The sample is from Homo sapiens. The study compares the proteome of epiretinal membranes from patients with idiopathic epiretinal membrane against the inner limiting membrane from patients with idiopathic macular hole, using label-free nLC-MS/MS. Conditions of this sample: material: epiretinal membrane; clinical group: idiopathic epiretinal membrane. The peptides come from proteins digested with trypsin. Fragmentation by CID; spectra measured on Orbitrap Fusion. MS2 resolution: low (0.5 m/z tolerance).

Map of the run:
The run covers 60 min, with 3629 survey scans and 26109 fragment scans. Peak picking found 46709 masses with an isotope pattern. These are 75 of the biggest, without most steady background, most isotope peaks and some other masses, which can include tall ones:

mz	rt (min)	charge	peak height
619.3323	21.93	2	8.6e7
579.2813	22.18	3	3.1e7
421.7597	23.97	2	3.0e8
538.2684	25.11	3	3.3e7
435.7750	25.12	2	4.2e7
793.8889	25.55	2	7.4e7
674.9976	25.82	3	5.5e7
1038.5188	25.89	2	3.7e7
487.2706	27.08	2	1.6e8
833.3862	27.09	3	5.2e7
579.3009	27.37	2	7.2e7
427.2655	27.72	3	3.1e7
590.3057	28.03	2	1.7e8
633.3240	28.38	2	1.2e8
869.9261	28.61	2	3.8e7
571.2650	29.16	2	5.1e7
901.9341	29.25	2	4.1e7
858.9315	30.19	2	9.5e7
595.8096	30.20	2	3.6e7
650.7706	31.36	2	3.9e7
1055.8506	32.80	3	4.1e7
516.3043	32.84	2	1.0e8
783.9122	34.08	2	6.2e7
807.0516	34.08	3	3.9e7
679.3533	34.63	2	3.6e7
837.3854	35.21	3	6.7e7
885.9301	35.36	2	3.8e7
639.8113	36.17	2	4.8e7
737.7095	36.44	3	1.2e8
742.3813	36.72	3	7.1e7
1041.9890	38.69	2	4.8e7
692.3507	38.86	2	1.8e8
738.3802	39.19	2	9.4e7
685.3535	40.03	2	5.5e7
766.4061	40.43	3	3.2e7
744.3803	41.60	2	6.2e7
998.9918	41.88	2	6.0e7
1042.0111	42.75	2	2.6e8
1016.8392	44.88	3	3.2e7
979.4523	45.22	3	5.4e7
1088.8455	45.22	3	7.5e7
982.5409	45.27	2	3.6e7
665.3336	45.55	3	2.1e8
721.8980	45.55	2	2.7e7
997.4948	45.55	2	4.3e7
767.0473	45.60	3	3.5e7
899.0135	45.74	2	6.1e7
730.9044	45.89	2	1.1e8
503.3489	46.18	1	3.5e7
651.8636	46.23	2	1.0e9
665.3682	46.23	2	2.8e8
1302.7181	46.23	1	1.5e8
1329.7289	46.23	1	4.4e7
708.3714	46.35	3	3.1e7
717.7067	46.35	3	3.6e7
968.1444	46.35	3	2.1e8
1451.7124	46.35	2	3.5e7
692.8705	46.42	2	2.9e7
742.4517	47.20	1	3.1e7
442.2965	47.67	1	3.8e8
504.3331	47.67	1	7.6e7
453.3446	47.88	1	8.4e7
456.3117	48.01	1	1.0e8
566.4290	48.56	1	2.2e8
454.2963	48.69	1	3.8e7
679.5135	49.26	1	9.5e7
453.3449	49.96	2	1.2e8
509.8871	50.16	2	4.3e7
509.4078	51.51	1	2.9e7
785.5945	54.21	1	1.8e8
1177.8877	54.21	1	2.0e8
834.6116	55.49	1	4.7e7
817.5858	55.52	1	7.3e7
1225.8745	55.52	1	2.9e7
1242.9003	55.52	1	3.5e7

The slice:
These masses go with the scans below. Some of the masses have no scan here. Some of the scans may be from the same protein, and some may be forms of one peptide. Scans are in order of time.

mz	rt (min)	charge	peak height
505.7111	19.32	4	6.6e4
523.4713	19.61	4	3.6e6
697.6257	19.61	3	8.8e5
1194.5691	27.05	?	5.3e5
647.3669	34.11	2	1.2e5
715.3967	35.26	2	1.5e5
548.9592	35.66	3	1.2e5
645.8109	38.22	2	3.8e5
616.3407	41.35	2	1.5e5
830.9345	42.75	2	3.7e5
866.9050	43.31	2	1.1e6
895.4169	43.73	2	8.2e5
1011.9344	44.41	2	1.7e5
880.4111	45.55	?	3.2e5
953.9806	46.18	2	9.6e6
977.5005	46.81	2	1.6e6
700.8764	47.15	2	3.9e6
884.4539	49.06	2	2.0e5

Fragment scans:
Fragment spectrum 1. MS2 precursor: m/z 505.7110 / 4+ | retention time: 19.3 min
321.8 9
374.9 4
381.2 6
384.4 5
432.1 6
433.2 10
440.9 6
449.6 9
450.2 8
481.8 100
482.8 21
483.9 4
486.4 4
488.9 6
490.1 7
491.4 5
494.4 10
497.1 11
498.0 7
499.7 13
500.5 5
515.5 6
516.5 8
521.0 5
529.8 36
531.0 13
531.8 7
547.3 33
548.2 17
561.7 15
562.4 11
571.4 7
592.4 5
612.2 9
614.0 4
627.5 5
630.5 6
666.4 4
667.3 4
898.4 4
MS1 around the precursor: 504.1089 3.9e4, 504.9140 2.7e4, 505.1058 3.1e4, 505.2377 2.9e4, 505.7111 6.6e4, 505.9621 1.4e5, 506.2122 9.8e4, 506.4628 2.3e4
Ion assignments:
432.1 y3
666.4 y5
433.2 y7²⁺
481.8 y8²⁺
321.8 y8³⁺
561.7 y9²⁺
627.5 y10²⁺
547.3 y13³⁺
612.2 y15³⁺
381.2 b3
898.4 b7
449.6 b7²⁺
529.8 b8²⁺
614.0 b10²⁺
Best match: WGHPC(+57.02)EMC(+57.02)PAQPHPC(+57.02)R - 0.99
From: Fibrillin-1 (FBN1, P35555)

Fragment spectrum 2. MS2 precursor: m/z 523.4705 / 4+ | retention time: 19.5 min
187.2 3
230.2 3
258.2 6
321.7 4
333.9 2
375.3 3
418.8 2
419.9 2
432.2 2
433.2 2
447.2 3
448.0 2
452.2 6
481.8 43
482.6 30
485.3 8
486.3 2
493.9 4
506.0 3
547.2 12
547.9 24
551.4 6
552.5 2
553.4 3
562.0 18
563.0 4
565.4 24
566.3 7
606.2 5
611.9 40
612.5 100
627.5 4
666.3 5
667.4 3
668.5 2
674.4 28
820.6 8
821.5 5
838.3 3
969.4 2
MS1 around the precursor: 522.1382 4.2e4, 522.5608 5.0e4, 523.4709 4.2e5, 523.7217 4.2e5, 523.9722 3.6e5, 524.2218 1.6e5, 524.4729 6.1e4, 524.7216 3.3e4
Relative to scan 1, the neutral mass is about 71.04 Da heavier. Recurring here: scan 1's y3, y5, y8²⁺, y9²⁺, y10²⁺, y13³⁺ and y15³⁺. Moved by the same mass, divided by the ion's charge: that scan's b3 to 452.2 (b4 here), b7 to 969.4 (b8 here), b7²⁺ to 485.3 (b8²⁺ here), b8²⁺ to 565.4 (b9²⁺ here).
Ion assignments:
432.2 y3
666.3 y5
481.8 y8²⁺
562.0 y9²⁺
627.5 y10²⁺
820.6 y13²⁺
547.2 y13³⁺
611.9 y15³⁺
674.4 y16³⁺
258.2 b2
452.2 b4
838.3 b7
419.9 b7²⁺
969.4 b8
485.3 b8²⁺
565.4 b9²⁺
230.2 a2
667.4 y5 iso1
Best match: AWGHPC(+57.02)EMC(+57.02)PAQPHPC(+57.02)R - 0.99
From: Fibrillin-1 (FBN1, P35555)

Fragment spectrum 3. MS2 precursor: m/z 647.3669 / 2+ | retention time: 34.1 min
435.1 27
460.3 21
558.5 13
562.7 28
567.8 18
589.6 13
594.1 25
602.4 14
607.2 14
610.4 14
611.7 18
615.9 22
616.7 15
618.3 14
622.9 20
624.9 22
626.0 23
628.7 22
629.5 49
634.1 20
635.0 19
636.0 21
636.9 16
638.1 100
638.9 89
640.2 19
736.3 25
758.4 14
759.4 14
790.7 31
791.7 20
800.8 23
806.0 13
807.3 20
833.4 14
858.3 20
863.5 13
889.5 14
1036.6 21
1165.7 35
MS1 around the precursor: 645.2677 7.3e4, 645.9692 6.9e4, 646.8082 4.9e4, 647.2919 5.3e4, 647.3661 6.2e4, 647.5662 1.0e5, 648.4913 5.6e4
Ion assignments:
558.5 y5
758.4 y7
889.5 y8
1036.6 y9
1165.7 y10
736.3 b6
638.1 precursor-H2O²⁺
Best match: KEFMTVLANLK - 0.99
From: Laminin subunit alpha-2 (LAMA2, P24043)

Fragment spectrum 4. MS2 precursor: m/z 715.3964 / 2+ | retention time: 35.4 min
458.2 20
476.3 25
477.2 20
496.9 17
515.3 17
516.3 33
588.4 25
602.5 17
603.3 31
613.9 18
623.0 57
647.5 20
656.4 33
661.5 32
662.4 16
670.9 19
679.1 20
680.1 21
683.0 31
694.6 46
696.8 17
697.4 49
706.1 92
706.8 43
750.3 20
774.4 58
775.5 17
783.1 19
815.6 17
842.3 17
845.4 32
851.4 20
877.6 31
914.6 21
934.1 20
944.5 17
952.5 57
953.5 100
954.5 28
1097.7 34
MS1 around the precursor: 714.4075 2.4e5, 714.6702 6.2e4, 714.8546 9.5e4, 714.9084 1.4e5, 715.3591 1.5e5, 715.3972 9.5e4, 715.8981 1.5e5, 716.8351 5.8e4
Ion assignments:
588.4 y5
774.4 y7
845.4 y8
944.5 y9
602.5 y11²⁺
656.4 b6
842.3 b8
458.2 a4
706.1 precursor-H2O²⁺
775.5 y7 iso1
Best match: LLC(+57.02)VVAGESVNIR - 0.90
From: Papilin (PAPLN, O95428)

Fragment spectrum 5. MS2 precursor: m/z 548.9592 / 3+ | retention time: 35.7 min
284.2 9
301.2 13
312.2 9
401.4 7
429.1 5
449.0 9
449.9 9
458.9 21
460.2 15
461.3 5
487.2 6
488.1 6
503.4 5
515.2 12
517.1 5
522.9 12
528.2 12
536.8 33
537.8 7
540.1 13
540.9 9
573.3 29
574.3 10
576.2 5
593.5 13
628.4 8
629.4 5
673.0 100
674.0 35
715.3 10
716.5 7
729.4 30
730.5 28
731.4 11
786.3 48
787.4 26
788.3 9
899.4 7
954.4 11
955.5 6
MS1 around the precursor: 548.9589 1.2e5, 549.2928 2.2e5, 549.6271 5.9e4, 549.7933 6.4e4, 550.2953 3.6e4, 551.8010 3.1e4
Ion assignments:
460.2 y4
573.3 y5
729.4 y7
429.1 y8²⁺
673.0 y12²⁺
449.0 y12³⁺
301.2 b4
458.9 b9²⁺
536.8 b11²⁺
593.5 b12²⁺
528.2 b11-NH3²⁺ or b11-H2O²⁺
461.3 y4 iso1
574.3 y5 iso1
Best match: GGADPDKFQGVIAELK - 0.99
From: Collagen alpha-1(XVIII) chain (COL18A1, P39060)

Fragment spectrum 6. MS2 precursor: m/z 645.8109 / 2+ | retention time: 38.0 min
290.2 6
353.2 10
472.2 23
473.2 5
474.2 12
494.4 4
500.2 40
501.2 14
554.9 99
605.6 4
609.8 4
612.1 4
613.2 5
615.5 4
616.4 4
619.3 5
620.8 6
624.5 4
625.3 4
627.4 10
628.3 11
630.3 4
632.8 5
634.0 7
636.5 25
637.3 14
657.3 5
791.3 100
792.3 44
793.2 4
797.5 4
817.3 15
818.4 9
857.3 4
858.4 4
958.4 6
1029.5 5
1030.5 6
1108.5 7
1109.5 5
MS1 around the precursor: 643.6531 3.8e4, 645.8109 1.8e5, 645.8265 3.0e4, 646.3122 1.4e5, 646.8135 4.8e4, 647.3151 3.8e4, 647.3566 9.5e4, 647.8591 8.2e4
Ion assignments:
857.3 b6
958.4 b7
1029.5 b8
636.5 precursor-H2O²⁺
Best match: NYPYYRTADK - 0.90
From: Forkhead box protein K2 (FOXK2, Q01167)

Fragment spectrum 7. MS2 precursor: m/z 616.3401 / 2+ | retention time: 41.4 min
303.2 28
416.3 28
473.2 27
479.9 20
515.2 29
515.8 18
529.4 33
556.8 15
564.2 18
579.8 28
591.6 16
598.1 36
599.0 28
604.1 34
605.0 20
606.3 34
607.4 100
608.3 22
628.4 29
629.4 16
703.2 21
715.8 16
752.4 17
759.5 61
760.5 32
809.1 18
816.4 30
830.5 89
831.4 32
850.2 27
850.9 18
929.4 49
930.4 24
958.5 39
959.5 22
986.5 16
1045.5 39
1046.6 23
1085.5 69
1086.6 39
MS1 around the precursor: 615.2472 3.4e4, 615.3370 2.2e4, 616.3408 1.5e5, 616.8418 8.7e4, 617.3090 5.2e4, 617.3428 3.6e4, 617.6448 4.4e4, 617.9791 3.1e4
Ion assignments:
303.2 y3
416.3 y4
529.4 y5
628.4 y6
759.5 y7
830.5 y8
958.5 y9
479.9 y9²⁺
515.2 y10²⁺
473.2 b5
604.1 b6
703.2 b7
816.4 b8
929.4 b9
986.5 b10
1085.5 b11
607.4 precursor-H2O²⁺
629.4 y6 iso1
760.5 y7 iso1
831.4 y8 iso1
930.4 b9 iso1
959.5 y9 iso1
1086.6 b11 iso1
Best match: DSAQAMVLLGVK - 0.99
From: Collagen alpha-1(XVIII) chain (COL18A1, P39060)

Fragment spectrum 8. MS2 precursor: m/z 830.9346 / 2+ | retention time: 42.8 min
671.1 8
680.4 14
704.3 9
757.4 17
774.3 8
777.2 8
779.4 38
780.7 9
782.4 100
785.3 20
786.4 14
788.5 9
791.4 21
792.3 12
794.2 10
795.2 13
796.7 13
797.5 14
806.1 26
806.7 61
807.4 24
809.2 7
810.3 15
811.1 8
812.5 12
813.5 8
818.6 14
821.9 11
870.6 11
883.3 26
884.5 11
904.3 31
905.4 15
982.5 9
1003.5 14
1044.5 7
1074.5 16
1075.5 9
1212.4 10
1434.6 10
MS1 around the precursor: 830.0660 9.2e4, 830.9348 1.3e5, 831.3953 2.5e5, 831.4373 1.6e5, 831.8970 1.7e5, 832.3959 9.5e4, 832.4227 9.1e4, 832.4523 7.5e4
Ion assignments:
704.3 y6
791.4 y7
904.3 y8
1003.5 y9
1074.5 y10
1434.6 y14
757.4 b8
870.6 b9
821.9 precursor-H2O²⁺
792.3 y7 iso1
905.4 y8 iso1
1075.5 y10 iso1
Best match: IIGGDMAVLSEAELSR - 0.90
From: Papilin (PAPLN, O95428)

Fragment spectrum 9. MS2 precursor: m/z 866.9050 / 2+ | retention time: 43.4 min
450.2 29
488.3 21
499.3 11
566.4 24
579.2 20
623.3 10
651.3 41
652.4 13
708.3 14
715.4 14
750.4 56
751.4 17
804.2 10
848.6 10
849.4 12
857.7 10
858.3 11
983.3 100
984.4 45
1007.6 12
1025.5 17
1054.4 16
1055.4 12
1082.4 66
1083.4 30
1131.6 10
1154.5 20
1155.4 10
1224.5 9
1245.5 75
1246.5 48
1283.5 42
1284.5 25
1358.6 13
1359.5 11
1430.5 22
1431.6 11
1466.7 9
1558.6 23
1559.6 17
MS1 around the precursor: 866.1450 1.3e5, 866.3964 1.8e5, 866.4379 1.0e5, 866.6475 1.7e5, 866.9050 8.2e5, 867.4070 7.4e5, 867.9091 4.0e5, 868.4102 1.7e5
Ion assignments:
450.2 y3
579.2 y4
708.3 y5
983.3 y7
1082.4 y8
1245.5 y9
1358.6 y10
715.4 y11²⁺
488.3 b5
651.3 b6
750.4 b7
1025.5 b9
1154.5 b10
1283.5 b11
1430.5 b12
1558.6 b13
623.3 a6 or y9²⁺
857.7 precursor-H2O²⁺
652.4 b6 iso1
751.4 b7 iso1
984.4 y7 iso1
1083.4 y8 iso1
1155.4 b10 iso1
1246.5 y9 iso1
1284.5 b11 iso1
1359.5 y10 iso1
1431.6 b12 iso1
1559.6 b13 iso1
Best match: GFVALYVDC(+57.02)EEFQR - 0.99
From: Collagen alpha-1(XVIII) chain (COL18A1, P39060)

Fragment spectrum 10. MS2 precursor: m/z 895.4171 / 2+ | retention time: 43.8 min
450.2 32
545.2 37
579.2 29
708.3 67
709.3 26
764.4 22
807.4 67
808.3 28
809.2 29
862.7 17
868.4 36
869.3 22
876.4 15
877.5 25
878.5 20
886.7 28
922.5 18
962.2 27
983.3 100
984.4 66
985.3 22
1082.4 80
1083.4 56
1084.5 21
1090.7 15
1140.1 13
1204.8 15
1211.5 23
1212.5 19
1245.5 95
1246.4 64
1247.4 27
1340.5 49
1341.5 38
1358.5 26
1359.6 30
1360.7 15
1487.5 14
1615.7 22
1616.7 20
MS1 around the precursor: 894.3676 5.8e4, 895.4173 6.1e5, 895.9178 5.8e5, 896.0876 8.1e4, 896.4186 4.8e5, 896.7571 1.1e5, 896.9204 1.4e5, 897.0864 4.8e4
Against scan 9, the neutral mass is about 57.02 Da heavier. Recurring here: scan 9's y3, y4, y7, y8, y9 and y10. Moved by the same mass: scan 9's b5 to 545.2 (b6 here), b7 to 807.4 (b8 here), b10 to 1211.5 (b11 here), b11 to 1340.5 (b12 here), b12 to 1487.5 (b13 here).
Ion assignments:
450.2 y3
579.2 y4
868.4 y6
983.3 y7
1082.4 y8
1245.5 y9
1358.5 y10
545.2 b6
807.4 b8
922.5 b9
1211.5 b11
1340.5 b12
1487.5 b13
1615.7 b14
708.3 y5 or b7
886.7 precursor-H2O²⁺
808.3 b8 iso1
869.3 y6 iso1
984.4 y7 iso1
1083.4 y8 iso1
1212.5 b11 iso1
1246.4 y9 iso1
1341.5 b12 iso1
1616.7 b14 iso1
Best match: GGFVALYVDC(+57.02)EEFQR - 0.99
From: Collagen alpha-1(XVIII) chain (COL18A1, P39060)

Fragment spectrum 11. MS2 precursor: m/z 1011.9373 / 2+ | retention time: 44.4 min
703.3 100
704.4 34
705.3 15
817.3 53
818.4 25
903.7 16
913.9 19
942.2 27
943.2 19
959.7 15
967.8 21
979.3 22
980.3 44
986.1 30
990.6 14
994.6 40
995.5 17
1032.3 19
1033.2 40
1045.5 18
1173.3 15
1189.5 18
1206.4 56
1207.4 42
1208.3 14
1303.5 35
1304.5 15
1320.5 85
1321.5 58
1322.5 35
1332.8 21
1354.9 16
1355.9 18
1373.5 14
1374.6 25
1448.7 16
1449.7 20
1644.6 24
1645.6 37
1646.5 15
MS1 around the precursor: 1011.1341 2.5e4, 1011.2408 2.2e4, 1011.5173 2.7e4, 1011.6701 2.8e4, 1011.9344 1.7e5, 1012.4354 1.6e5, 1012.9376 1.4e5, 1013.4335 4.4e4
Ion assignments:
703.3 y6
817.3 y7
1045.5 y9
1448.7 y12
1206.4 b10
1320.5 b11
1644.6 b14
1645.6 y14-NH3
1189.5 b10-NH3
704.4 y6 iso1
1207.4 b10 iso1
1321.5 b11 iso1
1646.5 y14-NH3 iso1
Best match: TC(+57.02)VDVNEC(+57.02)DLNPNIC(+57.02)LS - 0.90
From: Fibrillin-1 (FBN1, P35555)

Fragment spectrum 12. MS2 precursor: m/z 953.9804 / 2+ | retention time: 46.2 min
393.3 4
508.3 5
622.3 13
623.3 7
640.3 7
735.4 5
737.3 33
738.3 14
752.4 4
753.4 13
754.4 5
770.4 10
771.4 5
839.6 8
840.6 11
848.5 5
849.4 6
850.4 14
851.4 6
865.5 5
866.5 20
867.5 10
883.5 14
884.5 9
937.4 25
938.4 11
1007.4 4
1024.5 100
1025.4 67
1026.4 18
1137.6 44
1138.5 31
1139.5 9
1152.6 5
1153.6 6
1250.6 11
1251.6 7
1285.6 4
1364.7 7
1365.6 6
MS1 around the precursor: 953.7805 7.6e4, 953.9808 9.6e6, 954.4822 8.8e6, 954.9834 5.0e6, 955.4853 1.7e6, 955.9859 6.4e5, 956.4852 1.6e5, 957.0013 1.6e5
Ion assignments:
393.3 y3
508.3 y4
622.3 y5
737.3 y6
850.4 y7
937.4 y8
1024.5 y9
1137.6 y10
1250.6 y11
1364.7 y12
770.4 b7
883.5 b8
1285.6 b12
1007.4 y9-NH3
640.3 b6-NH3
752.4 b7-H2O
753.4 b7-NH3
865.5 b8-H2O
866.5 b8-NH3
1152.6 b11-H2O
1153.6 b11-NH3
623.3 y5 iso1
738.3 y6 iso1
754.4 b7-NH3 iso1
771.4 b7 iso1
851.4 y7 iso1
867.5 b8-NH3 iso1
884.5 b8 iso1
938.4 y8 iso1
1025.4 y9 iso1
1138.5 y10 iso1
1251.6 y11 iso1
1365.6 y12 iso1
Best match: IDLSNNLISSIDNDAFR - 0.99
From: Opticin (OPTC, Q9UBM4)

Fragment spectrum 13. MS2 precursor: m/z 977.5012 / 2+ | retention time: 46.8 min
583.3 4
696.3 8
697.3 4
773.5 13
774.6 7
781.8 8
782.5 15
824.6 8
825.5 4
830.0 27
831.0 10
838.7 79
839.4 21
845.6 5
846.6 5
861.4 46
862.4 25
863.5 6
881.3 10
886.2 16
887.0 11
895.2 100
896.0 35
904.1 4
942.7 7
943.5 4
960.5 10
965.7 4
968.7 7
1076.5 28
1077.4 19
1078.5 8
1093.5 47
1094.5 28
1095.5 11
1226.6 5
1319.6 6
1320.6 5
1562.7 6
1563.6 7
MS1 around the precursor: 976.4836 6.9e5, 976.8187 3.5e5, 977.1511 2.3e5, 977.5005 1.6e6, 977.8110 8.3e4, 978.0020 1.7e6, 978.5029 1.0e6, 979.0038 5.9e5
Ion assignments:
861.4 y7
960.5 y8
1226.6 y10
1093.5 b10
1319.6 b12
1562.7 b14
838.7 b15²⁺
895.2 b16²⁺
942.7 y8-H2O
1076.5 b10-NH3
862.4 y7 iso1
943.5 y8-H2O iso1
1077.4 b10-NH3 iso1
1094.5 b10 iso1
1320.6 b12 iso1
Best match: QAMLGQVHEVPEGWLIF - 0.90
From: Collagen alpha-1(XVIII) chain (COL18A1, P39060)

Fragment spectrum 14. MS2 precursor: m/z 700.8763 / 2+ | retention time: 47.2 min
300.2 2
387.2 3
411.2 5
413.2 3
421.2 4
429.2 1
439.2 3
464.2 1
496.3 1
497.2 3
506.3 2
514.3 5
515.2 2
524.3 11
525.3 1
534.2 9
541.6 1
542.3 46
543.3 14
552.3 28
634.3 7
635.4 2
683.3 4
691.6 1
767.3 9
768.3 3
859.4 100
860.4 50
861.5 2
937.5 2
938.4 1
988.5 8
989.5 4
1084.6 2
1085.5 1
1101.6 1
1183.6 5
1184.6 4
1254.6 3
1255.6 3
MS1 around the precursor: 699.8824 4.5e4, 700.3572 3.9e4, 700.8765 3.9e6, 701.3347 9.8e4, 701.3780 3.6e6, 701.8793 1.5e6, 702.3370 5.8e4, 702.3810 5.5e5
Ion assignments:
464.2 y4
634.3 y6
859.4 y9
988.5 y10
413.2 b4
542.3 b5
767.3 b8
937.5 b10
1183.6 b12
1254.6 b13
524.3 b5-H2O
514.3 a5
525.3 b5-H2O iso1
543.3 b5 iso1
635.4 y6 iso1
768.3 b8 iso1
860.4 y9 iso1
938.4 b10 iso1
989.5 y10 iso1
1184.6 b12 iso1
1255.6 b13 iso1
Best match: GLELEPGAGLFVAQ - 0.99
From: Collagen alpha-1(XVIII) chain (COL18A1, P39060)

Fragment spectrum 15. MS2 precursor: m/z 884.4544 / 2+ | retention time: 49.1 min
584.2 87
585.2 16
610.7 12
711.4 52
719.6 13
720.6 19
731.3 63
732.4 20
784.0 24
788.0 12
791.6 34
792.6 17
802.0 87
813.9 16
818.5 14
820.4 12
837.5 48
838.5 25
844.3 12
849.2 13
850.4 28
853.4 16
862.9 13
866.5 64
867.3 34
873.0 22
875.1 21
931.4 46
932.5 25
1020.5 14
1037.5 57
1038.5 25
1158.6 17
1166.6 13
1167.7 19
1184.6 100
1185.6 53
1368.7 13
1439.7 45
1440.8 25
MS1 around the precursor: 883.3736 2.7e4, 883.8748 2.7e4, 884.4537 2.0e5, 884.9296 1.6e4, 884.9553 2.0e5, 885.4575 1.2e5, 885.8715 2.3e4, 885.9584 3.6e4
Ion assignments:
584.2 y5
731.3 y6
844.3 y7
931.4 y8
1158.6 y10
837.5 b8
1037.5 b10
1184.6 b11
1439.7 b14
820.4 b8-NH3
1020.5 b10-NH3
1166.6 b11-H2O
1368.7 y12 or b13
585.2 y5 iso1
732.4 y6 iso1
838.5 b8 iso1
932.5 y8 iso1
1038.5 b10 iso1
1185.6 b11 iso1
1440.8 b14 iso1
Best match: LDGNPINLSLFPSAYF - 0.90
From: Opticin (OPTC, Q9UBM4)

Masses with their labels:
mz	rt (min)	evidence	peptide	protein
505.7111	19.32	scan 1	WGHPC(+57.02)EMC(+57.02)PAQPHPC(+57.02)R	FBN1
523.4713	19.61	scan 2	AWGHPC(+57.02)EMC(+57.02)PAQPHPC(+57.02)R	FBN1
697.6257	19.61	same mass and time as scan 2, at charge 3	AWGHPC(+57.02)EMC(+57.02)PAQPHPC(+57.02)R	FBN1
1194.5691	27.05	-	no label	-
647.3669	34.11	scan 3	KEFMTVLANLK	LAMA2
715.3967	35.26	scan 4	LLC(+57.02)VVAGESVNIR	PAPLN
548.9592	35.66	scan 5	GGADPDKFQGVIAELK	COL18A1
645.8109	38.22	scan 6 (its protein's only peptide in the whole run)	NYPYYRTADK	FOXK2 (rests on one peptide)
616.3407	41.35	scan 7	DSAQAMVLLGVK	COL18A1
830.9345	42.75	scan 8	IIGGDMAVLSEAELSR	PAPLN
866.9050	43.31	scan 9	GFVALYVDC(+57.02)EEFQR	COL18A1
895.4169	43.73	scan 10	GGFVALYVDC(+57.02)EEFQR	COL18A1
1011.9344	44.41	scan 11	TC(+57.02)VDVNEC(+57.02)DLNPNIC(+57.02)LS	FBN1
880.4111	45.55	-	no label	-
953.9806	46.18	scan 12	IDLSNNLISSIDNDAFR	OPTC
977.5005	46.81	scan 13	QAMLGQVHEVPEGWLIF	COL18A1
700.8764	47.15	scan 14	GLELEPGAGLFVAQ	COL18A1
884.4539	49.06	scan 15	LDGNPINLSLFPSAYF	OPTC

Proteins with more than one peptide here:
- Scans 1, 2 and 11: 3 peptides of Fibrillin-1 (FBN1, P35555). These scans cover residues 216-232 and 1277-1293 of its 2871 residues.
- Scans 4 and 8: 2 peptides of Papilin (PAPLN, O95428). These scans cover residues 994-1009 and 1152-1164 of its 1278 residues.
- Scans 5, 7, 9, 10, 13 and 14: 6 peptides of Collagen alpha-1(XVIII) chain (COL18A1, P39060). These scans cover residues 528-539, 586-600, 609-622, 624-639 and 1452-1468 of its 1754 residues.
- Scans 12 and 15: 2 peptides of Opticin (OPTC, Q9UBM4). These scans cover residues 182-198 and 306-321 of its 332 residues.